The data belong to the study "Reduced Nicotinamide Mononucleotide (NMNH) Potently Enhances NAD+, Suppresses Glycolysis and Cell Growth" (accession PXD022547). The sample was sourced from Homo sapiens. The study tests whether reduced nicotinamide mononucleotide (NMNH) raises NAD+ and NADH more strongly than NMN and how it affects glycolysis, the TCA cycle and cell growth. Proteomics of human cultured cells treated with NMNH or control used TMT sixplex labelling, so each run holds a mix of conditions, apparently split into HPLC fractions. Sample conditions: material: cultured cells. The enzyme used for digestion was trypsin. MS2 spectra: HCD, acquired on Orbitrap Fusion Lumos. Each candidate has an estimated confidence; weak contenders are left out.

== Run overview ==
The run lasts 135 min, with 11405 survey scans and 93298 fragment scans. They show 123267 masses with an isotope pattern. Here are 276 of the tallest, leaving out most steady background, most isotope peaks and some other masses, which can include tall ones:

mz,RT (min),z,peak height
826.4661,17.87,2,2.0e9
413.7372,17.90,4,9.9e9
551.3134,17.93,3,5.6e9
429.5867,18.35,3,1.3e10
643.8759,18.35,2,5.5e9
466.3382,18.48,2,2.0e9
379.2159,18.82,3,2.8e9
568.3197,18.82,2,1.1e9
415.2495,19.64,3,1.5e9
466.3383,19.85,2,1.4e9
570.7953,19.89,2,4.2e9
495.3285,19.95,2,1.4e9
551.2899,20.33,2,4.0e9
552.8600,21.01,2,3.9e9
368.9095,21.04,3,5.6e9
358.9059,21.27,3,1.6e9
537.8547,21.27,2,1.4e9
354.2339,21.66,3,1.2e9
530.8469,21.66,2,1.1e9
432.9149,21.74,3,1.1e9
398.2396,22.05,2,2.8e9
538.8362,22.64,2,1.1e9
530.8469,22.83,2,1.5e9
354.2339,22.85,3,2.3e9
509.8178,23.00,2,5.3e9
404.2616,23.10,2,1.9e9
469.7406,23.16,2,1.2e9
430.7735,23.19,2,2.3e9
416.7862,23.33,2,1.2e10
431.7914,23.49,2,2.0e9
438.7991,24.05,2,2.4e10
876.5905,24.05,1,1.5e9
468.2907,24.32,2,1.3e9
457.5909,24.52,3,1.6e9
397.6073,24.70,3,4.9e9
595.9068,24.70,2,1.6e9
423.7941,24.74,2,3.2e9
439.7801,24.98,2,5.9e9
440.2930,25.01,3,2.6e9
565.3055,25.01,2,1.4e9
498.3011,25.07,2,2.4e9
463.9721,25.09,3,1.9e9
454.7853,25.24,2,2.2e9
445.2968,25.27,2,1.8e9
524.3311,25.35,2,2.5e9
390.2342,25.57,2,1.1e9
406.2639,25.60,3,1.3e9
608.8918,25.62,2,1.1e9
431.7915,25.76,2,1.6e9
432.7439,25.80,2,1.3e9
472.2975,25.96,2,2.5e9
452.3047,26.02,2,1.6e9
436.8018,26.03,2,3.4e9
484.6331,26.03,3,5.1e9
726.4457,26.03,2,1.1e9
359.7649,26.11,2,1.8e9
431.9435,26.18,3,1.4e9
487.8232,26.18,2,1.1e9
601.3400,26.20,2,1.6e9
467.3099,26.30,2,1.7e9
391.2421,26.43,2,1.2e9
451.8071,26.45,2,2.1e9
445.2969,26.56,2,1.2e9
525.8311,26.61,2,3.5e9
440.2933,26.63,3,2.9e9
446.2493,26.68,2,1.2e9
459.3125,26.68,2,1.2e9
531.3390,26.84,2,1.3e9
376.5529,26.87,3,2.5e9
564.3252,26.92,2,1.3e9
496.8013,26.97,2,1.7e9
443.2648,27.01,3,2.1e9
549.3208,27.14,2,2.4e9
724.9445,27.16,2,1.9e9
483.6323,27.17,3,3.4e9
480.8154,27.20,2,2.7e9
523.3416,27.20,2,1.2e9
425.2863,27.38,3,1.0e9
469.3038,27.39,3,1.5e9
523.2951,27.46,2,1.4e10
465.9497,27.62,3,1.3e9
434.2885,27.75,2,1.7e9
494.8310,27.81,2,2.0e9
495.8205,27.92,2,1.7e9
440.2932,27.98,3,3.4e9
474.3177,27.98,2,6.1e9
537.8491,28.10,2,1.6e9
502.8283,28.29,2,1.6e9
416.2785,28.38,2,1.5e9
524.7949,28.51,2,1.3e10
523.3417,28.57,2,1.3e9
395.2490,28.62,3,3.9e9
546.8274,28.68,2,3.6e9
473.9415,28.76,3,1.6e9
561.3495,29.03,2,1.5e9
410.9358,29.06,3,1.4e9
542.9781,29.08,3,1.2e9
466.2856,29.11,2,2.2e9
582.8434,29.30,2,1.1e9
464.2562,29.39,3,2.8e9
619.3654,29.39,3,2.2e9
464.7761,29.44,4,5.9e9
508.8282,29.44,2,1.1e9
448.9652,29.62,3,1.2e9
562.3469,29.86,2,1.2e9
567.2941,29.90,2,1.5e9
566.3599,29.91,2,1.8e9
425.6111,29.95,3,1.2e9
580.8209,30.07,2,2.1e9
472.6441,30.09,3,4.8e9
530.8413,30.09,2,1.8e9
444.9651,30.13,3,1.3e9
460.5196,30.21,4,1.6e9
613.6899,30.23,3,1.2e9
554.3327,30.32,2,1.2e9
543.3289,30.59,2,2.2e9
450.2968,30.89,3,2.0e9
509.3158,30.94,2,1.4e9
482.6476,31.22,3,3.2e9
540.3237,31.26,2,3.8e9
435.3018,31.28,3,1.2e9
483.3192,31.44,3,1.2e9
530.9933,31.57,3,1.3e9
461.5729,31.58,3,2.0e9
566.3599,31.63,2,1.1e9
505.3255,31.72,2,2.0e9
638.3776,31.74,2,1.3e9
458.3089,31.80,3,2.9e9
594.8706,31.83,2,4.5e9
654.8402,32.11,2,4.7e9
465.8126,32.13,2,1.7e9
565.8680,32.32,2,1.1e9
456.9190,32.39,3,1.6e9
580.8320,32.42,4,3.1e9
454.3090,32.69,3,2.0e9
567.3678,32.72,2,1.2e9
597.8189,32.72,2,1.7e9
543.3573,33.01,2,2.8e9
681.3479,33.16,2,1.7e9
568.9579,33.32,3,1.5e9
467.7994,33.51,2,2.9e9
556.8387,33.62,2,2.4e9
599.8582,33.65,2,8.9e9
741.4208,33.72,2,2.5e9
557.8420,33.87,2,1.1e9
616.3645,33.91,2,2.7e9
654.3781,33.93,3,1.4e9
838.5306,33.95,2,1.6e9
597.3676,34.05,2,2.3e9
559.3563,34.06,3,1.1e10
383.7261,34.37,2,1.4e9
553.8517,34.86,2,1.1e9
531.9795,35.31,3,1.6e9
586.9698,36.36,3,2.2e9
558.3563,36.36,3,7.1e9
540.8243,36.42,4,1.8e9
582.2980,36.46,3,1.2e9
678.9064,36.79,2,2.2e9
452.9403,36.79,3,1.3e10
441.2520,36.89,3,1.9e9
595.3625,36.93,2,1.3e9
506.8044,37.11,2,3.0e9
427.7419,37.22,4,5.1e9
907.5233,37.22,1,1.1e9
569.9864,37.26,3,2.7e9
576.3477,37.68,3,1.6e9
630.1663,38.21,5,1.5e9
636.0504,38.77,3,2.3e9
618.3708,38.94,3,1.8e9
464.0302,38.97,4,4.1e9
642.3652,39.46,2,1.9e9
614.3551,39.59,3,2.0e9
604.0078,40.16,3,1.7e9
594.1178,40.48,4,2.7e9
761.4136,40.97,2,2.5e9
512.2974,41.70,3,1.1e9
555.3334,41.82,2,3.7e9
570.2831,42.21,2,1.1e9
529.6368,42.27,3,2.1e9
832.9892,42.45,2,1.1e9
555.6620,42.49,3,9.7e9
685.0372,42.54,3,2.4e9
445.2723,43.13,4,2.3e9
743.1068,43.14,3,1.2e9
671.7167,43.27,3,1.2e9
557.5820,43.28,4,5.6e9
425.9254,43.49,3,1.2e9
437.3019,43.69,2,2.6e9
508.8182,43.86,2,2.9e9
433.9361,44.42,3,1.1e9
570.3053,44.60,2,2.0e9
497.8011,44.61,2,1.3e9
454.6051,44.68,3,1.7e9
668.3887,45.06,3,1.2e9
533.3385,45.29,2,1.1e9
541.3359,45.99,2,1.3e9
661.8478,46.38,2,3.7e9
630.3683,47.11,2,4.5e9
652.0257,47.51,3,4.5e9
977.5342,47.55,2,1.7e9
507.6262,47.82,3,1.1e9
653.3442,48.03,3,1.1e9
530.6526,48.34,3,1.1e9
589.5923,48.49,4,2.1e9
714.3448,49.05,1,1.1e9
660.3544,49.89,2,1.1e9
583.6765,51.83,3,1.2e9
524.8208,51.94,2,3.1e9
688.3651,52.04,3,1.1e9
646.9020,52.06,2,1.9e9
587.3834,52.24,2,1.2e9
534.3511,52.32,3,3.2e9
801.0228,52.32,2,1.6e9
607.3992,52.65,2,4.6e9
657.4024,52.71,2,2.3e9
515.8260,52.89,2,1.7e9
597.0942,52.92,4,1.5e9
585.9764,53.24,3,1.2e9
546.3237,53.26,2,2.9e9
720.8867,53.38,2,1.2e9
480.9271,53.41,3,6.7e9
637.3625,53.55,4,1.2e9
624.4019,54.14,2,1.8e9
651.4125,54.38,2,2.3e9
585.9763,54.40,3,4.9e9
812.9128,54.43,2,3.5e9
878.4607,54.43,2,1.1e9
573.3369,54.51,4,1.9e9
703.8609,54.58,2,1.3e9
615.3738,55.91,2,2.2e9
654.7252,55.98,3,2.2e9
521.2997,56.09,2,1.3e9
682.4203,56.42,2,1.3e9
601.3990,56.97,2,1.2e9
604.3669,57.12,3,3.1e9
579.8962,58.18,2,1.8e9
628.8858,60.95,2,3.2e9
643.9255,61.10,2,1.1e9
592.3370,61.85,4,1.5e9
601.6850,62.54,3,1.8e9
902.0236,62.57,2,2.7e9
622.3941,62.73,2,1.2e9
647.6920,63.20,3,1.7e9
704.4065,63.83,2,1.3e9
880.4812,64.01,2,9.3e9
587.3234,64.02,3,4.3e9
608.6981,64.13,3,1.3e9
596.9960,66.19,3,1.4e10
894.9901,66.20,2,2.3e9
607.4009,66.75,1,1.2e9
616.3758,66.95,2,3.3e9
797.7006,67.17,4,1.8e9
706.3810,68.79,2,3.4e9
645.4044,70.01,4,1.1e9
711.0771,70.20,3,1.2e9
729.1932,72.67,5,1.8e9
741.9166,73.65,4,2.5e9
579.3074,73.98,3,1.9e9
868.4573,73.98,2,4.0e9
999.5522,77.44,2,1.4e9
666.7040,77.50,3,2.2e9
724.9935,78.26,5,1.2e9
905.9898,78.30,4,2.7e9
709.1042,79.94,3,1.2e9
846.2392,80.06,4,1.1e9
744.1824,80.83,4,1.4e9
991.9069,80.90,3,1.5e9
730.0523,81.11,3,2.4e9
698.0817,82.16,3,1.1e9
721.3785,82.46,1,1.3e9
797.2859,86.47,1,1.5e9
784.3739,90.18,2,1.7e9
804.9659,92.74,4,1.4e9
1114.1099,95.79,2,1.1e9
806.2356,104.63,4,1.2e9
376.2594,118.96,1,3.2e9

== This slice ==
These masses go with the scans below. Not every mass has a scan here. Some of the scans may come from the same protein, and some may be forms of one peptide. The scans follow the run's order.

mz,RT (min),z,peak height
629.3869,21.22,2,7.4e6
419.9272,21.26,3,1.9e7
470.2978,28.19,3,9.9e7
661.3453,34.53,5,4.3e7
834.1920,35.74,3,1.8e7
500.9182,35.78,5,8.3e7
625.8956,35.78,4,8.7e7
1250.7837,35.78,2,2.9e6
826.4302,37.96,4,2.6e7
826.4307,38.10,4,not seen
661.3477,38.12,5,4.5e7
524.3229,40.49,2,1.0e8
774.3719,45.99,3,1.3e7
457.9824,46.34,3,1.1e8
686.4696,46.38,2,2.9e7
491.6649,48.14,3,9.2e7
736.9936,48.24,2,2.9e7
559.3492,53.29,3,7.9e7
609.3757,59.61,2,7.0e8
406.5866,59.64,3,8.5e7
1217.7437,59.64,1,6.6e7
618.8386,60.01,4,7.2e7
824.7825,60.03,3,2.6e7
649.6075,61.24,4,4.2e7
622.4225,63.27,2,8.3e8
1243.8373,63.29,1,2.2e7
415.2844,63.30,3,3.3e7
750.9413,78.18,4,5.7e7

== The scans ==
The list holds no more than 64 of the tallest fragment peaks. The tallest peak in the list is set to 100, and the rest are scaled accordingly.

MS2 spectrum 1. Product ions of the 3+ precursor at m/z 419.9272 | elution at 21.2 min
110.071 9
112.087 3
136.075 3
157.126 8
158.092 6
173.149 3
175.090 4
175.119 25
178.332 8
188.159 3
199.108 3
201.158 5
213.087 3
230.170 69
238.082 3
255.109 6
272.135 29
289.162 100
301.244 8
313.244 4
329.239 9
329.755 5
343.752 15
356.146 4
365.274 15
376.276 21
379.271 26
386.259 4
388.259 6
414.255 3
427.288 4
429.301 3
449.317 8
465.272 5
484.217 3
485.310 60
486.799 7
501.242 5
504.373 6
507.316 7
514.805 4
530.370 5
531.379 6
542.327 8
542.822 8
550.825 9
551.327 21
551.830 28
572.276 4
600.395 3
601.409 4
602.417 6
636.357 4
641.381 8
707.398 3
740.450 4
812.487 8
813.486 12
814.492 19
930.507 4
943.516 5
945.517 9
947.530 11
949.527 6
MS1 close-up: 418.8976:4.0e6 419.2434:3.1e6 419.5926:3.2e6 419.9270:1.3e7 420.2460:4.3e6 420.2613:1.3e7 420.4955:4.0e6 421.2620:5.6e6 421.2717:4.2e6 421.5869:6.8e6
Identified fragments: 175.119: y1 +R | 289.162: y2 +N | 501.242: y4 +PD | 572.276: y5 +A | 465.272: y6(2+) +K(+229.16) | 329.239: b1 +(+229.16)-V | 343.752: b2(2+) +K(+229.16) | 379.271: b3(2+) +A | 485.310: b5(2+) +PD | 542.327: b6(2+) +N | 158.092: y1-NH3 | 272.135: y2-NH3 | 484.217: y4-NH3 | 301.244: a1 | 414.255: precursor-NH3(3+) | 213.087: internal PD | 429.301: internal K(+229.16)A | 641.381: internal K(+229.16)APD | 112.087: immonium R-NH3 | 230.170: whole tag
Possible peptides:
  (+229.16)-VK(+229.16)APDNR (confidence 95%)
Protein: Dolichyl-diphosphooligosaccharide--protein glycosyltransferase subunit STT3B (STT3B, Q8TCJ2)

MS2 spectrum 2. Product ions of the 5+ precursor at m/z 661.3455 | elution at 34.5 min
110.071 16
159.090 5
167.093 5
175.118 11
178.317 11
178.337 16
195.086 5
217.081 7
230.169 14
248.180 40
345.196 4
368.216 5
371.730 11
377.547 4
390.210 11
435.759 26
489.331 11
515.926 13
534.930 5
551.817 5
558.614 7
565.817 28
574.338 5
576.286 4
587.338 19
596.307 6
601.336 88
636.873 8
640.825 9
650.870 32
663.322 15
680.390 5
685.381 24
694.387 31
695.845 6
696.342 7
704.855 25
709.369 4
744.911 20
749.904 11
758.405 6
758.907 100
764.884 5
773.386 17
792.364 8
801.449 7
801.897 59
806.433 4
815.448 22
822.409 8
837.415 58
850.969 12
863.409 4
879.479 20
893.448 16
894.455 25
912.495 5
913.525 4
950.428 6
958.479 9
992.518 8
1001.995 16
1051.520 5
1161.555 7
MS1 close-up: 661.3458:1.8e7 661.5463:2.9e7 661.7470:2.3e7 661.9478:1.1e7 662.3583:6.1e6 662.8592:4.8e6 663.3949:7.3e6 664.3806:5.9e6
Identified fragments: 175.118: y1 +R | 390.210: y4 +GTG | 576.286: y5 +W | 663.322: y6 +S | 792.364: y7 +E | 863.409: y8 +A | 950.428: y9 +S | 680.390: b7(2+) | 110.071: immonium H | 159.090: immonium W | 230.169: whole tag
Possible peptides:
  (+229.16)-K(+229.16)NNRQPYAVSELAGHQTSAESWGTGR (confidence 90%)
Protein: Large ribosomal subunit protein uL4 (RPL4, P36578)

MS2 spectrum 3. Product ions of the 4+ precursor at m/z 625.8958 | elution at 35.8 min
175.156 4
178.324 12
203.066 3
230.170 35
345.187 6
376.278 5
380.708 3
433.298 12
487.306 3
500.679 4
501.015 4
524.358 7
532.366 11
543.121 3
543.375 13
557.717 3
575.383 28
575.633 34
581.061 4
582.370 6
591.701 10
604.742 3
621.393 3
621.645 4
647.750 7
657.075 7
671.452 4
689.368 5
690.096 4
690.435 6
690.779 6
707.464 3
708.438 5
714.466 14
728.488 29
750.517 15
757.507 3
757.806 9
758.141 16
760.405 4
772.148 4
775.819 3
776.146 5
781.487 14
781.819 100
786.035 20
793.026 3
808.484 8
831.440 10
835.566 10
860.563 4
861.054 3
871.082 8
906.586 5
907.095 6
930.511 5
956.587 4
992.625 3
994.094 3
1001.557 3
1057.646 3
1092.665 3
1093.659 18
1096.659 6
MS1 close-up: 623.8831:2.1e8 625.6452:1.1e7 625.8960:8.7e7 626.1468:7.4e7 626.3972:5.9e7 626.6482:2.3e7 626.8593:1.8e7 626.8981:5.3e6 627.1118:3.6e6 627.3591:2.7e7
Identified fragments: 376.278: y1 +K(+229.16) | 433.298: y2 +G | 532.366: y3 +V | 728.488: y5 +PV | 543.375: y6(2+) +K(+229.16) | 750.517: y8(2+) +GK(+229.16) | 500.679: y8(3+) | 786.035: y9(2+) +A | 524.358: y9(3+) | 835.566: y10(2+) +V | 871.082: y11(2+) +A | 581.061: y11(3+) | 604.742: y12(3+) +A | 543.121: y13(4+) +K(+229.16) | 575.383: y14(4+) +E | 203.066: b2 +SD | 689.368: b4 +EK(+229.16) | 345.187: b4(2+) | 760.405: b5 +A | 380.708: b5(2+) | 831.440: b6 +A | 930.511: b7 +V | 1001.557: b8 +A | 591.701: b11(3+) +GK(+229.16)K(+229.16) | 657.075: b13(3+) +PV | 690.096: b14(3+) +V | 621.393: precursor-H2O(4+) | 621.645: precursor-NH3(4+) | 230.170: whole tag | 501.015: y8(3+)+i | 575.633: y14(4+)+i | 690.435: b14(3+)+i
Possible peptides:
  SDEK(+229.16)AAVAGK(+229.16)K(+229.16)PVVGK(+229.16) (confidence 99%)
Protein: Large ribosomal subunit protein uL4 (RPL4, P36578)

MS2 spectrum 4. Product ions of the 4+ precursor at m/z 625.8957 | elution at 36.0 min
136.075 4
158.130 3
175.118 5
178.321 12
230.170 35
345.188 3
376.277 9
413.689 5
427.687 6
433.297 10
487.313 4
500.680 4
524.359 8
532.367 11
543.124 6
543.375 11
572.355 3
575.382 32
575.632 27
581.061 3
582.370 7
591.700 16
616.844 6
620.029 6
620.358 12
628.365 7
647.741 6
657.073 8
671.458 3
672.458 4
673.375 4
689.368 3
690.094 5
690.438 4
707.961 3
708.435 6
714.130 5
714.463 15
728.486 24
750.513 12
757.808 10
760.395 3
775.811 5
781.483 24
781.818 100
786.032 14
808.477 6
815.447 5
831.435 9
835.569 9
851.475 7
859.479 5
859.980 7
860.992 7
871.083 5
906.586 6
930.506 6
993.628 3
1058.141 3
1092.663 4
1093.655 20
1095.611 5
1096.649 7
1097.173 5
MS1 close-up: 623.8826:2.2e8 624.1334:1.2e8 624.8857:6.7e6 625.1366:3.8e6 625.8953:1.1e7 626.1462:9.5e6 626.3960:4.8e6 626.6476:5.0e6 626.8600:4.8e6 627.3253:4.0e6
The same precursor as scan 3 and at about the same time. Shared peaks include scan 3's y8(3+), y9(2+), y9(3+), y10(2+), y11(2+), y11(3+), y13(4+) and y14(4+).
Identified fragments: 376.277: y1 +K(+229.16) | 433.297: y2 +G | 532.367: y3 +V | 728.486: y5 +PV | 543.375: y6(2+) +K(+229.16) | 750.513: y8(2+) +GK(+229.16) | 500.680: y8(3+) | 786.032: y9(2+) +A | 524.359: y9(3+) | 835.569: y10(2+) +V | 871.083: y11(2+) +A | 581.061: y11(3+) | 543.124: y13(4+) +K(+229.16)A | 575.382: y14(4+) +E | 689.368: b4 | 345.188: b4(2+) | 760.395: b5 +A | 831.435: b6 +A | 930.506: b7 +V | 591.700: b11(3+) | 657.073: b13(3+) +PV | 690.094: b14(3+) +V | 673.375: internal DEK(+229.16)A | 230.170: whole tag | 575.632: y14(4+)+i
Possible peptides:
  SDEK(+229.16)AAVAGK(+229.16)K(+229.16)PVVGK(+229.16) (confidence 99%)
Protein: Large ribosomal subunit protein uL4 (RPL4, P36578)

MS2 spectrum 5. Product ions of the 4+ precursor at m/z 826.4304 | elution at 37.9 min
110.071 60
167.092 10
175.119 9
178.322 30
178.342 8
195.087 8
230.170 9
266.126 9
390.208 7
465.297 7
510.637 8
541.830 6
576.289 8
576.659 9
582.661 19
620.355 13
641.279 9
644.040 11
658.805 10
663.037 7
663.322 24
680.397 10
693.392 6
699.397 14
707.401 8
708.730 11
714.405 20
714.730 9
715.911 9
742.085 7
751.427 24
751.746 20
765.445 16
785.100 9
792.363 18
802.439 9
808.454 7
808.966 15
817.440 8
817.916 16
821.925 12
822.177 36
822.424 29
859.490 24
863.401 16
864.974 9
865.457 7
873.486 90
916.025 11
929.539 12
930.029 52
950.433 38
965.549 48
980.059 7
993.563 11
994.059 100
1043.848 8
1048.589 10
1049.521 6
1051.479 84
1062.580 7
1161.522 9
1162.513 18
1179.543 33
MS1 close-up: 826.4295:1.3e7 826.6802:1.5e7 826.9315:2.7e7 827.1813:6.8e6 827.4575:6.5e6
The same neutral mass as scan 2, at another charge, but 3 min later. The peaks in common include scan 2's b7(2+), y1, y4, y5, y6, y7, y8 and y9.
Identified fragments: 175.119: y1 +R | 390.208: y4 +GTG | 576.289: y5 +W | 663.322: y6 +S | 792.363: y7 +E | 863.401: y8 +A | 950.433: y9 +S | 1051.479: y10 +T | 1179.543: y11 +Q | 658.805: y12(2+) +H | 680.397: b7(2+) | 715.911: b8(2+) +A | 765.445: b9(2+) +V | 510.637: b9(3+) | 808.966: b10(2+) +S | 873.486: b11(2+) +E | 582.661: b11(3+) | 930.029: b12(2+) +L | 620.355: b12(3+) | 965.549: b13(2+) +A | 644.040: b13(3+) | 994.059: b14(2+) +G | 663.037: b14(3+) | 1062.580: b15(2+) +H | 708.730: b15(3+) | 785.100: b17(3+) +QT | 1161.522: y11-H2O | 1162.513: y11-NH3 | 541.830: b5-NH3(2+) | 707.401: b8-NH3(2+) | 864.974: b11-NH3(2+) | 821.925: precursor-H2O(4+) | 822.177: precursor-NH3(4+) | 167.092: internal GH-CO | 195.087: internal GH | 266.126: internal HQ | 110.071: immonium H | 230.170: whole tag | 822.424: precursor-NH3(4+)+i
Possible peptides:
  (+229.16)-K(+229.16)NNRQPYAVSELAGHQTSAESWGTGR (confidence 99%)
Protein: Large ribosomal subunit protein uL4 (RPL4, P36578)

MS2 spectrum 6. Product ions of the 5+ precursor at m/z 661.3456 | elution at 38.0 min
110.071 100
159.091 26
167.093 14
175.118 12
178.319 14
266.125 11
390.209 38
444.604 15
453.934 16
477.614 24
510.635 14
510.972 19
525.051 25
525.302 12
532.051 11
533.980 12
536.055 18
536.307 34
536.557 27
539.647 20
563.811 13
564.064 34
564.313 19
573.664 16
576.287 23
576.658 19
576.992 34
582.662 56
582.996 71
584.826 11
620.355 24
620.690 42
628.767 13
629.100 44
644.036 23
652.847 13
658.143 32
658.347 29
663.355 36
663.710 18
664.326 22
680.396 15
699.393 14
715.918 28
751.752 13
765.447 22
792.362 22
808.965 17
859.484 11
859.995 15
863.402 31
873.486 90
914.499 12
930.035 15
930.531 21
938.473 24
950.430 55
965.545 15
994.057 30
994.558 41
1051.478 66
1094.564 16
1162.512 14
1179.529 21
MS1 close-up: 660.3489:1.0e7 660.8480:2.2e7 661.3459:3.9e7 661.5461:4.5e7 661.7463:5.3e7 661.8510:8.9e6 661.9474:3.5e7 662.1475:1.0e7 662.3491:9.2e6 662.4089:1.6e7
Same precursor as scan 2, but 4 min later. Recurring here: that scan's b7(2+), y1, y4, y5, y7, y8 and y9.
Identified fragments: 175.118: y1 +R | 390.209: y4 +GTG | 576.287: y5 +W | 792.362: y7 +ES | 863.402: y8 +A | 950.430: y9 +S | 1051.478: y10 +T | 1179.529: y11 +Q | 680.396: b7(2+) | 453.934: b7(3+) | 715.918: b8(2+) +A | 477.614: b8(3+) | 765.447: b9(2+) +V | 510.635: b9(3+) | 808.965: b10(2+) +S | 539.647: b10(3+) | 873.486: b11(2+) +E | 582.662: b11(3+) | 930.035: b12(2+) +L | 620.355: b12(3+) | 965.545: b13(2+) +A | 644.036: b13(3+) | 994.057: b14(2+) +G | 1162.512: y11-NH3 | 266.125: internal HQ | 110.071: immonium H | 159.091: immonium W | 510.972: b9(3+)+i | 582.996: b11(3+)+i | 620.690: b12(3+)+i | 930.531: b12(2+)+i | 994.558: b14(2+)+i
Possible peptides:
  (+229.16)-K(+229.16)NNRQPYAVSELAGHQTSAESWGTGR (confidence 99%)
Protein: Large ribosomal subunit protein uL4 (RPL4, P36578)

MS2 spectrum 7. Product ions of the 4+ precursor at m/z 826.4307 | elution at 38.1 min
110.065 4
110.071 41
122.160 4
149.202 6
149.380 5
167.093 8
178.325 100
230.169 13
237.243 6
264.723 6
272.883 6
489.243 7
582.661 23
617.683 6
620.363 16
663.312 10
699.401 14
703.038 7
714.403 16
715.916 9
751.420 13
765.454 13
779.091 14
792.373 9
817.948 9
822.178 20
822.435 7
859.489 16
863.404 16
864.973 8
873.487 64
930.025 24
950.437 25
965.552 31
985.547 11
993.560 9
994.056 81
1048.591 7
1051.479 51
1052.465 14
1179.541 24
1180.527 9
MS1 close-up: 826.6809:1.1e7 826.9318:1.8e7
The same precursor as scan 5 and at about the same time. Recurring here: that scan's b13(2+), b14(2+), y6, y7, y8, y9, y10 and y11.
Identified fragments: 663.312: y6 | 792.373: y7 +E | 863.404: y8 +A | 950.437: y9 +S | 1051.479: y10 +T | 1179.541: y11 +Q | 715.916: b8(2+) | 765.454: b9(2+) +V | 873.487: b11(2+) +SE | 582.661: b11(3+) | 930.025: b12(2+) +L | 620.363: b12(3+) | 965.552: b13(2+) +A | 994.056: b14(2+) +G | 751.420: b16(3+) +HQ | 864.973: b11-NH3(2+) | 985.547: b14-NH3(2+) | 822.178: precursor-NH3(4+) | 110.071: immonium H | 230.169: whole tag | 822.435: precursor-NH3(4+)+i
Possible peptides:
  (+229.16)-K(+229.16)NNRQPYAVSELAGHQTSAESWGTGR (confidence 90%)
Protein: Large ribosomal subunit protein uL4 (RPL4, P36578)

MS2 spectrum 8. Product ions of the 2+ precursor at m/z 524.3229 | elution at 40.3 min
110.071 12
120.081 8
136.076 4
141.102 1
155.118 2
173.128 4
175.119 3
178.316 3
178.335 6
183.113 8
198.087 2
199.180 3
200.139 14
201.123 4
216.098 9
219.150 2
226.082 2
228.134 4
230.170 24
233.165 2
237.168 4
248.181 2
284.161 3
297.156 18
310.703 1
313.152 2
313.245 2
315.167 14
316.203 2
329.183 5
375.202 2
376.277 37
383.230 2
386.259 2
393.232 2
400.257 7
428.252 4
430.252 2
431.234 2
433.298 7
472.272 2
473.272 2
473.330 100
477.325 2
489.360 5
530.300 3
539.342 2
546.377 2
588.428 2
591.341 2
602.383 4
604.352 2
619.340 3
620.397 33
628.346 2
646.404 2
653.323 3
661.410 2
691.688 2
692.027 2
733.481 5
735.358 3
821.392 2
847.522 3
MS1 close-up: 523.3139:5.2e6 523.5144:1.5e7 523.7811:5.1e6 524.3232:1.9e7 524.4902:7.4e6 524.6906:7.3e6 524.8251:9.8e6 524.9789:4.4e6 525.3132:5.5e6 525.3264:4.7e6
Identified fragments: 376.277: y1 +K(+229.16) | 473.330: y2 +P | 620.397: y3 +F | 733.481: y4 +I | 847.522: y5 +N | 201.123: b2 +VT | 315.167: b3 +N | 428.252: b4 +I | 602.383: y3-H2O | 183.113: b2-H2O | 297.156: b3-H2O | 173.128: a2 | 400.257: a4 | 198.087: internal TN-H2O | 200.139: internal NI-CO | 216.098: internal TN | 228.134: internal NI | 329.183: internal TNI | 375.202: internal NIF | 120.081: immonium F | 230.170: whole tag
Possible peptides:
  VTNIFPK(+229.16) (confidence 98%)
Protein: Dolichyl-diphosphooligosaccharide--protein glycosyltransferase subunit STT3B (STT3B, Q8TCJ2)

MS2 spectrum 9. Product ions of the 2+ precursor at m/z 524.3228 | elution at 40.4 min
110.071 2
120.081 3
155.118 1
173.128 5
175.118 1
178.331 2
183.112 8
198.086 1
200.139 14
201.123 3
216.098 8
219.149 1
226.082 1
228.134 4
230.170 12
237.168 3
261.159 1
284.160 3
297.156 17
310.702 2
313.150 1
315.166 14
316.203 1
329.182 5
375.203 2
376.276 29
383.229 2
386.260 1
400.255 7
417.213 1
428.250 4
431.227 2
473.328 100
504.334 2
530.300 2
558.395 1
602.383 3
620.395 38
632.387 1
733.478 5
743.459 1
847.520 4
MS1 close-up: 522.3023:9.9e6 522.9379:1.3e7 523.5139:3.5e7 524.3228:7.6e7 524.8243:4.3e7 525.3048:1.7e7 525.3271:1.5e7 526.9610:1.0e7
Same precursor as scan 8 and at about the same time. Shared peaks include that scan's b2, b3, b4, y1, y2, y3, y4 and y5.
Identified fragments: 376.276: y1 +K(+229.16) | 473.328: y2 +P | 620.395: y3 +F | 733.478: y4 +I | 847.520: y5 +N | 201.123: b2 +VT | 315.166: b3 +N | 428.250: b4 +I | 602.383: y3-H2O | 183.112: b2-H2O | 297.156: b3-H2O | 173.128: a2 | 400.255: a4 | 198.086: internal TN-H2O | 200.139: internal NI-CO | 216.098: internal TN | 228.134: internal NI | 261.159: internal IF | 329.182: internal TNI | 375.203: internal NIF | 120.081: immonium F | 230.170: whole tag
Possible peptides:
  VTNIFPK(+229.16) (confidence 99%)
Protein: Dolichyl-diphosphooligosaccharide--protein glycosyltransferase subunit STT3B (STT3B, Q8TCJ2)

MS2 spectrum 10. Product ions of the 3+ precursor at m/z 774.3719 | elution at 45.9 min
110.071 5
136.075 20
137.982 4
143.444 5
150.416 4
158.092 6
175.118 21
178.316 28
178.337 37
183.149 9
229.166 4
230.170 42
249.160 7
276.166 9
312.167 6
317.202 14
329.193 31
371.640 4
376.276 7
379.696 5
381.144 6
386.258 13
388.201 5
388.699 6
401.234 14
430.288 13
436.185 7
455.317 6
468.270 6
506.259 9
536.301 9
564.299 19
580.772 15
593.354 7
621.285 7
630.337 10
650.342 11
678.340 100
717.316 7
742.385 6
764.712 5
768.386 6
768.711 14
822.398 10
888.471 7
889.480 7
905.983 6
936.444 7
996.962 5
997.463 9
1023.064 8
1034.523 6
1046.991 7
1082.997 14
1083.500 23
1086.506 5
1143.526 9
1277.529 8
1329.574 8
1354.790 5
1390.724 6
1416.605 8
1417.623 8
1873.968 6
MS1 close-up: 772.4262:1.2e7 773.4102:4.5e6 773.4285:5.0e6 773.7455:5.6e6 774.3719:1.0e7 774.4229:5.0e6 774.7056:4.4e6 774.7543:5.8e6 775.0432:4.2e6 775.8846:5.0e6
Identified fragments: 175.118: y1 +R | 329.193: y3 +PG | 580.772: y11(2+) | 717.316: y14(2+) +SGE | 401.234: b3 +(+229.16)-GGG | 564.299: b4 +Y | 678.340: b5 +N | 888.471: b7 +PL | 996.962: b18(2+) | 158.092: y1-NH3 | 312.167: y3-NH3 | 468.270: y4-NH3 | 1329.574: y13-NH3 | 1416.605: y14-NH3 | 536.301: a4 | 650.342: a5 | 136.075: immonium Y | 230.170: whole tag | 889.480: b7+i | 997.463: b18(2+)+i
Possible peptides:
  (+229.16)-GGGYNPLSGEGGGAC(+57.02)SWRPGR (confidence 90%)
Protein: Selenoprotein S (SELENOS, Q9BQE4)

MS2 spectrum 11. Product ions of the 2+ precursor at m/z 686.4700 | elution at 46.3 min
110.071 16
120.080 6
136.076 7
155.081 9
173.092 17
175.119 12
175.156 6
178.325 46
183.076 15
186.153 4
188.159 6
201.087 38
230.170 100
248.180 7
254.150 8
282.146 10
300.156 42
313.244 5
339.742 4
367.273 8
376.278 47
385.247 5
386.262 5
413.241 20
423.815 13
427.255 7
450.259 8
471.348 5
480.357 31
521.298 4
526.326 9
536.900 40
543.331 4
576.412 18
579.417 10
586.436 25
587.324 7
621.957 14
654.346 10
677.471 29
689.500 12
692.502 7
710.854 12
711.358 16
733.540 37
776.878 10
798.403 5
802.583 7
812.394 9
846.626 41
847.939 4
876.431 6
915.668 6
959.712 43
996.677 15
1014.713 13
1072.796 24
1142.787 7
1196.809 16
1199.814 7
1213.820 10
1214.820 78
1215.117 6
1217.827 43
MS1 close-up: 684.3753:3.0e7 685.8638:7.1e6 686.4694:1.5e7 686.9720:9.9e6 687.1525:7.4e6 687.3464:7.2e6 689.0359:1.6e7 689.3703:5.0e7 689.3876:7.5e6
Identified fragments: 376.278: y1 +K(+229.16) | 733.540: y2 +K(+229.16) | 846.626: y3 +L | 959.712: y4 +L | 480.357: y4(2+) | 1072.796: y5 +L | 536.900: y5(2+) | 586.436: y6(2+) +V | 621.957: y7(2+) +A | 201.087: b2 +EA | 300.156: b3 +V | 413.241: b4 +L | 526.326: b5 +L | 996.677: b7 +LK(+229.16) | 183.076: b2-H2O | 282.146: b3-H2O | 173.092: a2 | 385.247: a4 | 677.471: precursor-H2O(2+) | 230.170: whole tag
Possible peptides:
  EAVLLLK(+229.16)K(+229.16) (confidence 99%)
Protein: Large ribosomal subunit protein uL4 (RPL4, P36578)

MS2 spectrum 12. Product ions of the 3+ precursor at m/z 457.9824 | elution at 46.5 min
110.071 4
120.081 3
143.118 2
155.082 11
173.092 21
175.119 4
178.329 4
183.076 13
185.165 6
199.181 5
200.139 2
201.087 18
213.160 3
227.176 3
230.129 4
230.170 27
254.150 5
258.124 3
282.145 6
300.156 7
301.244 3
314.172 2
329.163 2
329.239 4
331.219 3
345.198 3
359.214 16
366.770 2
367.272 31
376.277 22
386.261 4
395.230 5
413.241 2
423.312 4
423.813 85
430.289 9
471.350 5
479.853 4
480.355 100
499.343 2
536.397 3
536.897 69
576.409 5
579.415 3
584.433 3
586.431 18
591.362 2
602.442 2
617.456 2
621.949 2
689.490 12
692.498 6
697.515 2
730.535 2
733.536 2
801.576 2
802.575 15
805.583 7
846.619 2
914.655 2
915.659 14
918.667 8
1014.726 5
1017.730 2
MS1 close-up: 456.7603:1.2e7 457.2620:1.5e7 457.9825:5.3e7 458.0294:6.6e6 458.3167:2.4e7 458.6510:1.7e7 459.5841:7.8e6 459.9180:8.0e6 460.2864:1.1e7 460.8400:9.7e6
The same neutral mass as scan 11, at another charge and at about the same time. Recurring here: that scan's b4, y1, y2, y3, y4(2+), y5(2+), y6(2+) and y7(2+).
Identified fragments: 376.277: y1 +K(+229.16) | 733.536: y2 +K(+229.16) | 367.272: y2(2+) | 846.619: y3 +L | 423.813: y3(2+) | 480.355: y4(2+) +L | 536.897: y5(2+) +L | 586.431: y6(2+) +V | 621.949: y7(2+) +A | 201.087: b2 +EA | 300.156: b3 +V | 413.241: b4 +L | 183.076: b2-H2O | 282.145: b3-H2O | 395.230: b4-H2O | 173.092: a2 | 185.165: internal VL-CO | 199.181: internal LL-CO | 213.160: internal VL | 227.176: internal LL | 471.350: internal LK(+229.16) | 584.433: internal LLK(+229.16) | 697.515: internal LLLK(+229.16) | 230.170: whole tag
Possible peptides:
  EAVLLLK(+229.16)K(+229.16) (confidence 99%)
Protein: Large ribosomal subunit protein uL4 (RPL4, P36578)

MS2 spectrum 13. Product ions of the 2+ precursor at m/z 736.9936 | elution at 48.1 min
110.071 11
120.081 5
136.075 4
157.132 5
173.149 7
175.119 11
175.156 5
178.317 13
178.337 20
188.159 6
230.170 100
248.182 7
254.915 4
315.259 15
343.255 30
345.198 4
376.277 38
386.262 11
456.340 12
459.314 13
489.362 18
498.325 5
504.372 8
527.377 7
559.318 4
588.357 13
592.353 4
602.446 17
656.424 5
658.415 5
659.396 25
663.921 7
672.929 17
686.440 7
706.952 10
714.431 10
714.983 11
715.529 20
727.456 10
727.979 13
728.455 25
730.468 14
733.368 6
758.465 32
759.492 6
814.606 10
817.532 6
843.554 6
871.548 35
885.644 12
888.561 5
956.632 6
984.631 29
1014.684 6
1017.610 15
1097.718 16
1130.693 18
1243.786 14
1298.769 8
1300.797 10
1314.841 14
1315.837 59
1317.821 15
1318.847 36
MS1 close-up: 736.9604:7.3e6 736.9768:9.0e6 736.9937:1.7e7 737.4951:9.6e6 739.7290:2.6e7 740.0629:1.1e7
Identified fragments: 376.277: y1 +K(+229.16) | 489.362: y2 +L | 602.446: y3 +L | 715.529: y4 +L | 814.606: y5 +V | 885.644: y6 +A | 1014.684: y7 +E | 459.314: b2 +TK(+229.16) | 588.357: b3 +E | 659.396: b4 +A | 758.465: b5 +V | 871.548: b6 +L | 984.631: b7 +L | 1097.718: b8 +L | 730.468: a5 | 843.554: a6 | 956.632: a7 | 230.170: whole tag
Possible peptides:
  TK(+229.16)EAVLLLK(+229.16) (confidence 99%)
Protein: Large ribosomal subunit protein uL4 (RPL4, P36578)

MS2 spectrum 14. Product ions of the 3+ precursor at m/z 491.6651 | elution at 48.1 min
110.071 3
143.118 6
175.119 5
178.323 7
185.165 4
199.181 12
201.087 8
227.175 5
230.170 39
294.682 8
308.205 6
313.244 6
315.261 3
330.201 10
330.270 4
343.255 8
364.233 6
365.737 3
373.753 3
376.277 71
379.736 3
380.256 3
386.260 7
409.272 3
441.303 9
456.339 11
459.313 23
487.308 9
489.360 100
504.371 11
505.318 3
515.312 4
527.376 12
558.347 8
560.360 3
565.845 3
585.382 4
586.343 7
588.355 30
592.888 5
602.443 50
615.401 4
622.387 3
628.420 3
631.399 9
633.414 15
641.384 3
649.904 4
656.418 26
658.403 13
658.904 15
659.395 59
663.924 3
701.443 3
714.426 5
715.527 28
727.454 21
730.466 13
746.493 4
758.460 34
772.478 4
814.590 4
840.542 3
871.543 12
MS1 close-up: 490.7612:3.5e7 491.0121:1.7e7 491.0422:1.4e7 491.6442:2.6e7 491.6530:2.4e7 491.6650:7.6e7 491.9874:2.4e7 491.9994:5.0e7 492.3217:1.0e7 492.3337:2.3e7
The same neutral mass as scan 13, in a different charge state and at about the same time. The peaks in common include scan 13's b4, b5, b6, y1, y2, y3, y4 and y5.
Identified fragments: 376.277: y1 +K(+229.16) | 489.360: y2 +L | 602.443: y3 +L | 715.527: y4 +L | 814.590: y5 +V | 459.313: b2 +TK(+229.16) | 588.355: b3 +E | 294.682: b3(2+) | 659.395: b4 +A | 330.201: b4(2+) | 758.460: b5 +V | 379.736: b5(2+) | 871.543: b6 +L | 441.303: b2-H2O | 641.384: b4-H2O | 560.360: a3 | 631.399: a4 | 730.466: a5 | 199.181: internal LL-CO | 201.087: internal EA | 227.175: internal LL | 487.308: internal K(+229.16)E | 558.347: internal K(+229.16)EA | 230.170: whole tag
Possible peptides:
  TK(+229.16)EAVLLLK(+229.16) (confidence 99%)
Protein: Large ribosomal subunit protein uL4 (RPL4, P36578)

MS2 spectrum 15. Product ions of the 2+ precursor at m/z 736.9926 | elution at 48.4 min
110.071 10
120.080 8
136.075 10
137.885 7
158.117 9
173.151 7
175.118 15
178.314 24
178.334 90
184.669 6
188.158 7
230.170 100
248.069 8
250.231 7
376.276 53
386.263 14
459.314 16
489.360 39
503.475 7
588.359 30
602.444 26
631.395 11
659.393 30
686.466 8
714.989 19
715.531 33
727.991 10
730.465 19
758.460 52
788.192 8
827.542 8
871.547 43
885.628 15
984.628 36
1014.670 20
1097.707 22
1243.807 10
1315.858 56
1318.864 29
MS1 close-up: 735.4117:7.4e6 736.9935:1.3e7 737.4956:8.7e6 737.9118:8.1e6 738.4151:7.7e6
Same precursor as scan 13 and at about the same time. Recurring here: scan 13's b7, b8, y1, y2, y3, y4, y6 and y7.
Identified fragments: 376.276: y1 +K(+229.16) | 489.360: y2 +L | 602.444: y3 +L | 715.531: y4 +L | 885.628: y6 +AV | 1014.670: y7 +E | 686.466: y8(2+) +K(+229.16) | 459.314: b2 +TK(+229.16) | 588.359: b3 +E | 659.393: b4 +A | 758.460: b5 +V | 871.547: b6 +L | 984.628: b7 +L | 1097.707: b8 +L | 631.395: a4 | 730.465: a5 | 727.991: precursor-H2O(2+) | 230.170: whole tag
Possible peptides:
  TK(+229.16)EAVLLLK(+229.16) (confidence 99%)
Protein: Large ribosomal subunit protein uL4 (RPL4, P36578)

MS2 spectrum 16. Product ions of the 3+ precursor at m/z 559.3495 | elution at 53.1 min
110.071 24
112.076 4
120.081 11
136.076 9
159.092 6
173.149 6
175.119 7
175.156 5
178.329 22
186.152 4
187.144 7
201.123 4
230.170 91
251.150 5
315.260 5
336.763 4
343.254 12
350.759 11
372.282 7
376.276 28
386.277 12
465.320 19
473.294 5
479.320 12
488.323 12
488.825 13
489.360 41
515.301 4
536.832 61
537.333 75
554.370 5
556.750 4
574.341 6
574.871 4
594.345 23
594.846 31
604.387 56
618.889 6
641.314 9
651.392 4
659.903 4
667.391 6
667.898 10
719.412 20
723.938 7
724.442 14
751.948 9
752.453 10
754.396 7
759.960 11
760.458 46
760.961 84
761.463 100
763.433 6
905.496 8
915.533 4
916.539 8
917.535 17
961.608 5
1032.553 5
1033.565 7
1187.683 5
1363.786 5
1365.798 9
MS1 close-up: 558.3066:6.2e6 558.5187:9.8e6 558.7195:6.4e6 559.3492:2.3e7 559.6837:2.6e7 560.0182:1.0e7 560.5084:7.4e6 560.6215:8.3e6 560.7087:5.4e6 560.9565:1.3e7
Identified fragments: 376.276: y1 +K(+229.16) | 489.360: y2 +I | 604.387: y3 +D | 719.412: y4 +N(+0.98) | 905.496: y5 +W | 343.254: b1 +(+229.16)-L | 350.759: b2(2+) +K(+229.16) | 386.277: b3(2+) +A | 479.320: b4(2+) +W | 536.832: b5(2+) +N(+0.98) | 1187.683: b6 +D | 594.345: b6(2+) | 315.260: a1 | 159.092: immonium W | 230.170: whole tag | 537.333: b5(2+)+i | 594.846: b6(2+)+i
Possible peptides:
  (+229.16)-LK(+229.16)AWN(+0.98)DIK(+229.16) (confidence 99%)
Protein: Large ribosomal subunit protein uL4 (RPL4, P36578)

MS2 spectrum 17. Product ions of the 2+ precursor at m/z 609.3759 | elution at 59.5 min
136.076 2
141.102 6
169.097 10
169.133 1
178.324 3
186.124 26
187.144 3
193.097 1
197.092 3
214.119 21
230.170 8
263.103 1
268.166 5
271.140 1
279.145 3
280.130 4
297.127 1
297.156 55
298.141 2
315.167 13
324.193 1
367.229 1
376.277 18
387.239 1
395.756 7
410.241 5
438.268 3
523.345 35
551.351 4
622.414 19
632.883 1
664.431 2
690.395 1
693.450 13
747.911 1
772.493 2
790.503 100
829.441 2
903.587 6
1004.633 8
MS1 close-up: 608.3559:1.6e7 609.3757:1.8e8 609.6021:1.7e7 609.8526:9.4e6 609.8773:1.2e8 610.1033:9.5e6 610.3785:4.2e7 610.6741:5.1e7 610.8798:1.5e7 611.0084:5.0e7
Identified fragments: 376.277: y1 +K(+229.16) | 523.345: y2 +F | 622.414: y3 +V | 693.450: y4 +A | 790.503: y5 +P | 395.756: y5(2+) | 903.587: y6 +L | 1004.633: y7 +T | 214.119: b2 +NV | 315.167: b3 +T | 387.239: y5-NH3(2+) | 197.092: b2-NH3 | 297.156: b3-H2O | 298.141: b3-NH3 | 410.241: b4-H2O | 186.124: a2 | 141.102: internal PA-CO | 169.097: internal PA | 268.166: internal PAV | 230.170: whole tag
Possible peptides:
  NVTLPAVFK(+229.16) (confidence 99%)
Protein: Large ribosomal subunit protein uL4 (RPL4, P36578)

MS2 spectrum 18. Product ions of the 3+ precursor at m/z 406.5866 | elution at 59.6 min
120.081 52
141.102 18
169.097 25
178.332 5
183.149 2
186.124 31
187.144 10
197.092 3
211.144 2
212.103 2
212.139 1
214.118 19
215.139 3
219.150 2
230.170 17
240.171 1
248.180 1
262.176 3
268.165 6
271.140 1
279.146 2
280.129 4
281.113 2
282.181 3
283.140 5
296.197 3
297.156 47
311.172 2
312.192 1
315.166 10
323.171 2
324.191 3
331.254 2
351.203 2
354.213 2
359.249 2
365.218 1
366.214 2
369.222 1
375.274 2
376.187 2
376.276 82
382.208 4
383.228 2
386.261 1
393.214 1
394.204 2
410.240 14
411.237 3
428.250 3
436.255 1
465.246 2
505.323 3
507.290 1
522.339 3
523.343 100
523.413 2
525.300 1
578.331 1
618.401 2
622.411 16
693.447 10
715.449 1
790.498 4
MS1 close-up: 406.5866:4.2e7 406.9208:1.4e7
Same neutral mass as scan 17, in a different charge state and at about the same time. The peaks in common include scan 17's b2, b3, y1, y2, y3, y4 and y5.
Identified fragments: 376.276: y1 +K(+229.16) | 523.343: y2 +F | 262.176: y2(2+) | 622.411: y3 +V | 693.447: y4 +A | 790.498: y5 +P | 214.118: b2 +NV | 315.166: b3 +T | 428.250: b4 +L | 525.300: b5 +P | 359.249: y1-NH3 | 197.092: b2-NH3 | 297.156: b3-H2O | 410.240: b4-H2O | 507.290: b5-H2O | 578.331: b6-H2O | 186.124: a2 | 141.102: internal PA-CO | 169.097: internal PA | 183.149: internal LP-CO | 187.144: internal TL-CO | 211.144: internal LP | 215.139: internal TL | 268.165: internal PAV | 282.181: internal LPA | 312.192: internal TLP | 383.228: internal TLPA | 120.081: immonium F | 230.170: whole tag
Possible peptides:
  NVTLPAVFK(+229.16) (confidence 99%)
Protein: Large ribosomal subunit protein uL4 (RPL4, P36578)

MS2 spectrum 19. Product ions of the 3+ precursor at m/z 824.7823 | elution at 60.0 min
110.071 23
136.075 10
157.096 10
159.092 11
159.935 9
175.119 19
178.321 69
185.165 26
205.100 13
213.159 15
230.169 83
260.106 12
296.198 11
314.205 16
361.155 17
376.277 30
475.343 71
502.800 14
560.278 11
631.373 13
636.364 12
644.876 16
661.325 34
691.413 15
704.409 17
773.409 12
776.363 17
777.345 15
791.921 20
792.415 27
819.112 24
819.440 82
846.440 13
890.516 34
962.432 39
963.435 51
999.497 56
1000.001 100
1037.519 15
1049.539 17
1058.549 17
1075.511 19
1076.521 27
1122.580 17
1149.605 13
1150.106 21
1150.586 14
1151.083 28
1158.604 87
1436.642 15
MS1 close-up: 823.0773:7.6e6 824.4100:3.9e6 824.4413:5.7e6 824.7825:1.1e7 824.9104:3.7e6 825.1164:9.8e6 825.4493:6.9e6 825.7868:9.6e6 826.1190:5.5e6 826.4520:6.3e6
Identified fragments: 376.277: y1 +K(+229.16) | 475.343: y2 +V | 691.413: y4 +TD | 1037.519: y6 +WC(+57.02) | 791.921: y10(2+) | 890.516: b4 | 644.876: b7(2+) +RLE | 999.497: b12(2+) | 636.364: b7-NH3(2+) | 819.112: precursor-NH3(3+) | 159.092: immonium W | 230.169: whole tag | 1000.001: b12(2+)+i
Possible peptides:
  (+229.16)-GMK(+229.16)DRLEFWC(+57.02)TDVK(+229.16) (confidence 90%)
Protein: 26S proteasome non-ATPase regulatory subunit 13 (PSMD13, Q9UNM6)

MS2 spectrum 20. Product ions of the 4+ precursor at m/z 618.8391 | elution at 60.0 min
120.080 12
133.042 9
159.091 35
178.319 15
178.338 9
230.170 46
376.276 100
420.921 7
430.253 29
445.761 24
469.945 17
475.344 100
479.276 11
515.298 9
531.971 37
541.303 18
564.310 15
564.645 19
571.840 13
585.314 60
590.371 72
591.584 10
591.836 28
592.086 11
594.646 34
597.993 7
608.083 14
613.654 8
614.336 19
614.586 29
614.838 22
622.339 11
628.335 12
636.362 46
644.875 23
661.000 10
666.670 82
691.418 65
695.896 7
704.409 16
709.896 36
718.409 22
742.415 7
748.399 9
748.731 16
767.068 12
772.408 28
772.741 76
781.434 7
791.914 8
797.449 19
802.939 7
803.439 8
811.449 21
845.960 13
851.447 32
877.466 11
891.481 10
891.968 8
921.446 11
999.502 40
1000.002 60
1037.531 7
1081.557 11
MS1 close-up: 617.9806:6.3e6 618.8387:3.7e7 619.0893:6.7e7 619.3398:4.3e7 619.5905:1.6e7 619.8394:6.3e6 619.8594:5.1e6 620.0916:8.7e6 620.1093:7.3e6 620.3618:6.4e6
Same neutral mass as scan 19, in a different charge state and at about the same time. The peaks in common include scan 19's b7(2+), b12(2+), y1, y2, y4, y6 and y10(2+).
Identified fragments: 376.276: y1 +K(+229.16) | 475.344: y2 +V | 590.371: y3 +D | 691.418: y4 +T | 851.447: y5 +C(+57.02) | 1037.531: y6 +W | 791.914: y10(2+) | 445.761: b4(2+) | 644.875: b7(2+) +RLE | 430.253: b7(3+) | 718.409: b8(2+) +F | 479.276: b8(3+) | 811.449: b9(2+) +W | 541.303: b9(3+) | 594.646: b10(3+) +C(+57.02) | 999.502: b12(2+) +TD | 666.670: b12(3+) | 515.298: b5-NH3(2+) | 571.840: b6-NH3(2+) | 636.362: b7-NH3(2+) | 709.896: b8-NH3(2+) | 802.939: b9-NH3(2+) | 614.336: precursor-H2O(4+) | 614.586: precursor-NH3(4+) | 120.080: immonium F | 133.042: immonium C(cam) | 159.091: immonium W | 230.170: whole tag | 614.838: precursor-NH3(4+)+i | 803.439: b9-NH3(2+)+i | 1000.002: b12(2+)+i
Possible peptides:
  (+229.16)-GMK(+229.16)DRLEFWC(+57.02)TDVK(+229.16) (confidence 99%)
Protein: 26S proteasome non-ATPase regulatory subunit 13 (PSMD13, Q9UNM6)

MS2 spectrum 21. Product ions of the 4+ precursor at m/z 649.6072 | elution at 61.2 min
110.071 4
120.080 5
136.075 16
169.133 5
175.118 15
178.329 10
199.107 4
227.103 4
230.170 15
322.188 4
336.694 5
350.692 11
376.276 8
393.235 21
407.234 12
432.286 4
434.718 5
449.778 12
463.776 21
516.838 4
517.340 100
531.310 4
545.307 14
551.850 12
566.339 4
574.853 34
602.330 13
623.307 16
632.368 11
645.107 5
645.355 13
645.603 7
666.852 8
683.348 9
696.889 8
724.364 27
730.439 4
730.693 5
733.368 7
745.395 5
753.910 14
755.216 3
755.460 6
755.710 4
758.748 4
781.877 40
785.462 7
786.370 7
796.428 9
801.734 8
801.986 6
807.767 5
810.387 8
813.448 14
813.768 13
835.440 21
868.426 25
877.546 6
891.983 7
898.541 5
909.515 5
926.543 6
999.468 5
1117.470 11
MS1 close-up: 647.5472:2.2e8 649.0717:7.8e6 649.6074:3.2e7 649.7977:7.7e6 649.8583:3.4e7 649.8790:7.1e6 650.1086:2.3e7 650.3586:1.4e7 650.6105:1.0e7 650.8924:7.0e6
Identified fragments: 175.118: y1 +R | 322.188: y2 +F | 432.286: y5(2+) +IK(+229.16)A | 517.340: y7(2+) +GI | 574.853: y8(2+) +N(+0.98) | 632.368: y9(2+) +D | 696.889: y10(2+) +E | 753.910: y11(2+) +N | 835.440: y12(2+) +Y | 891.983: y13(2+) +I | 350.692: b4(2+) | 407.234: b5(2+) +I | 926.543: b6 +I | 463.776: b6(2+) | 545.307: b7(2+) +Y | 602.330: b8(2+) +N | 666.852: b9(2+) +E | 724.364: b10(2+) +D | 781.877: b11(2+) +N(+0.98) | 810.387: b12(2+) +G | 758.748: b16(3+) | 807.767: b17(3+) +F | 566.339: y8-NH3(2+) | 745.395: y11-NH3(2+) | 683.348: b4-NH3 | 796.428: b5-NH3 | 909.515: b6-NH3 | 645.107: precursor-H2O(4+) | 645.355: precursor-NH3(4+) | 120.080: immonium F | 136.075: immonium Y | 230.170: whole tag | 645.603: precursor-NH3(4+)+i
Possible peptides:
  (+229.16)-RGPC(+57.02)IIYNEDN(+0.98)GIIK(+229.16)AFR (confidence 99%)
Protein: Large ribosomal subunit protein uL4 (RPL4, P36578)

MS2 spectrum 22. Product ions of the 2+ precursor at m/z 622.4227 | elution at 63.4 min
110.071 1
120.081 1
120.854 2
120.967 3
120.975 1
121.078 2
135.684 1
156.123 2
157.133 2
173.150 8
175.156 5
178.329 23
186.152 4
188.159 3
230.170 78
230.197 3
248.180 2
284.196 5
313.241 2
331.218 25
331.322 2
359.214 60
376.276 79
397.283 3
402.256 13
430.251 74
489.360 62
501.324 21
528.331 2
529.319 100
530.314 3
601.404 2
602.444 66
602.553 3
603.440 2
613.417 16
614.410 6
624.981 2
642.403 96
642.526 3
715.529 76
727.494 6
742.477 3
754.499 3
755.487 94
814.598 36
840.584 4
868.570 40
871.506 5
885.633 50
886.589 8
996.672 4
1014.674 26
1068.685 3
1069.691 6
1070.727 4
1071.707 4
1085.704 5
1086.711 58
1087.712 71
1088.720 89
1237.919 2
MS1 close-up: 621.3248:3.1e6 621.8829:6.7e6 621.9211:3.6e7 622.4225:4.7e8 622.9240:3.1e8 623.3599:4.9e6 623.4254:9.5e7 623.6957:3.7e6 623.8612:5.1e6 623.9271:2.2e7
Relative to scan 15, this peptide measures about 229.14 Da lighter. Recurring here: scan 15's y1, y2, y3, y4 and y6. Shifted by that mass: scan 15's b3 to 359.214 (b1 here), b4 to 430.251 (b2 here), b5 to 529.319 (b3 here), b6 to 642.403 (b4 here), b7 to 755.487 (b5 here).
Identified fragments: 376.276: y1 +K(+229.16) | 489.360: y2 +L | 602.444: y3 +L | 715.529: y4 +L | 814.598: y5 +V | 885.633: y6 +A | 359.214: b1 +(+229.16)-E | 430.251: b2 +A | 529.319: b3 +V | 642.403: b4 +L | 755.487: b5 +L | 868.570: b6 +L | 331.218: a1 | 402.256: a2 | 501.324: a3 | 614.410: a4 | 727.494: a5 | 613.417: precursor-H2O(2+) | 284.196: internal AVL | 397.283: internal AVLL | 230.170: whole tag
Possible peptides:
  (+229.16)-EAVLLLK(+229.16) (confidence 99%)
Protein: Large ribosomal subunit protein uL4 (RPL4, P36578)

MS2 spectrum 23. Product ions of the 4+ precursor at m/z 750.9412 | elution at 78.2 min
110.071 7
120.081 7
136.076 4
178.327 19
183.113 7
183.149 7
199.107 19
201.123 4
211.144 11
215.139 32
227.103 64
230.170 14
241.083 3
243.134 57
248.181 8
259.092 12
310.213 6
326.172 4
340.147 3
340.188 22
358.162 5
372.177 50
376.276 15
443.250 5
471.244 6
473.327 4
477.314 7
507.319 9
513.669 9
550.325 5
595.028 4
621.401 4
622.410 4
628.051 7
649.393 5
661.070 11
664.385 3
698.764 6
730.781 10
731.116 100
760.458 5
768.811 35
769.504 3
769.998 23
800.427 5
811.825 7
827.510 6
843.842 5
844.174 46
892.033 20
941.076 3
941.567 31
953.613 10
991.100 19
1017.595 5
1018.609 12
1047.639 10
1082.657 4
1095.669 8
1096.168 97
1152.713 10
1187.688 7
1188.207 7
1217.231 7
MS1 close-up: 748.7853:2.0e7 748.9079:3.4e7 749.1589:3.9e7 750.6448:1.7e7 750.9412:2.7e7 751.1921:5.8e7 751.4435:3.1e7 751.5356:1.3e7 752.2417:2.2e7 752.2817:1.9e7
Identified fragments: 376.276: y1 +K(+229.16) | 953.613: y4 +GYK(+229.16) | 477.314: y4(2+) | 1082.657: y5 +E | 769.998: y7(2+) +K(+229.16)V | 513.669: y7(3+) | 827.510: y8(2+) +D | 892.033: y9(2+) +E | 595.028: y9(3+) | 941.567: y10(2+) +V | 628.051: y10(3+) | 991.100: y11(2+) +V | 661.070: y11(3+) | 1047.639: y12(2+) +L | 698.764: y12(3+) | 1096.168: y13(2+) +P | 731.116: y13(3+) | 1152.713: y14(2+) +L | 768.811: y14(3+) | 1217.231: y15(2+) +E | 811.825: y15(3+) | 844.174: y16(3+) +P | 243.134: b2 +IE | 372.177: b3 +E | 471.244: b4 +V | 215.139: a2 | 443.250: a4 | 183.149: internal LP-CO | 199.107: internal PE-CO | 211.144: internal LP | 227.103: internal PE | 241.083: internal EE-H2O | 259.092: internal EE | 310.213: internal PLV | 326.172: internal EVP | 340.188: internal PEL | 358.162: internal EEV | 550.325: internal PELPL | 649.393: internal PELPLV | 136.076: immonium Y | 230.170: whole tag
Possible peptides:
  IEEVPELPLVVEDK(+229.16)VEGYK(+229.16)K(+229.16) (confidence 99%)
Protein: Large ribosomal subunit protein uL4 (RPL4, P36578)

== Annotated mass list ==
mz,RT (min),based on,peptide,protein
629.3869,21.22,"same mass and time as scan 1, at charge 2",(+229.16)-VK(+229.16)APDNR,STT3B
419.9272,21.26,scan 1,(+229.16)-VK(+229.16)APDNR,STT3B
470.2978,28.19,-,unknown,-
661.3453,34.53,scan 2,(+229.16)-K(+229.16)NNRQPYAVSELAGHQTSAESWGTGR,RPL4
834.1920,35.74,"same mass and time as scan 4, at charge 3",SDEK(+229.16)AAVAGK(+229.16)K(+229.16)PVVGK(+229.16),RPL4
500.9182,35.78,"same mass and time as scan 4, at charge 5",SDEK(+229.16)AAVAGK(+229.16)K(+229.16)PVVGK(+229.16),RPL4
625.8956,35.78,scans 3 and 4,SDEK(+229.16)AAVAGK(+229.16)K(+229.16)PVVGK(+229.16),RPL4
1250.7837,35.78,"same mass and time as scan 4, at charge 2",SDEK(+229.16)AAVAGK(+229.16)K(+229.16)PVVGK(+229.16),RPL4
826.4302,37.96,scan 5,(+229.16)-K(+229.16)NNRQPYAVSELAGHQTSAESWGTGR,RPL4
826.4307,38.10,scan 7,(+229.16)-K(+229.16)NNRQPYAVSELAGHQTSAESWGTGR,RPL4
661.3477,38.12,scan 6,(+229.16)-K(+229.16)NNRQPYAVSELAGHQTSAESWGTGR,RPL4
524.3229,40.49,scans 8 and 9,VTNIFPK(+229.16),STT3B
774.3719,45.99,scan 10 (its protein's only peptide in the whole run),(+229.16)-GGGYNPLSGEGGGAC(+57.02)SWRPGR,SELENOS (rests on one peptide)
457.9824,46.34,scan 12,EAVLLLK(+229.16)K(+229.16),RPL4
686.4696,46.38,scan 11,EAVLLLK(+229.16)K(+229.16),RPL4
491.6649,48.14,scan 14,TK(+229.16)EAVLLLK(+229.16),RPL4
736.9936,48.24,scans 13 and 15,TK(+229.16)EAVLLLK(+229.16),RPL4
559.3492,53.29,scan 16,(+229.16)-LK(+229.16)AWN(+0.98)DIK(+229.16),RPL4
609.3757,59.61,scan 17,NVTLPAVFK(+229.16),RPL4
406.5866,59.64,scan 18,NVTLPAVFK(+229.16),RPL4
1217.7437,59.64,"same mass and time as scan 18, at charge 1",NVTLPAVFK(+229.16),RPL4
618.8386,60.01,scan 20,(+229.16)-GMK(+229.16)DRLEFWC(+57.02)TDVK(+229.16),PSMD13
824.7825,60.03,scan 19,(+229.16)-GMK(+229.16)DRLEFWC(+57.02)TDVK(+229.16),PSMD13
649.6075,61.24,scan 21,(+229.16)-RGPC(+57.02)IIYNEDN(+0.98)GIIK(+229.16)AFR,RPL4
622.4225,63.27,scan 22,(+229.16)-EAVLLLK(+229.16),RPL4
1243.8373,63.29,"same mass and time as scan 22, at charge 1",(+229.16)-EAVLLLK(+229.16),RPL4
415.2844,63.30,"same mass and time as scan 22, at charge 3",(+229.16)-EAVLLLK(+229.16),RPL4
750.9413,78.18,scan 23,IEEVPELPLVVEDK(+229.16)VEGYK(+229.16)K(+229.16),RPL4

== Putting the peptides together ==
- Scans 1, 8 and 9: 2 peptides of Dolichyl-diphosphooligosaccharide--protein glycosyltransferase subunit STT3B (STT3B, Q8TCJ2). These scans cover residues 772-778 and 787-793 of its 826 residues.
- Scans 2, 3, 4, 5, 6, 7, 11, 12, 13, 14, 15, 16, 17, 18, 21, 22 and 23: 9 peptides of Large ribosomal subunit protein uL4 (RPL4, P36578). These scans cover residues 21-29, 46-71, 144-181, 205-222 and 365-380 of its 427 residues.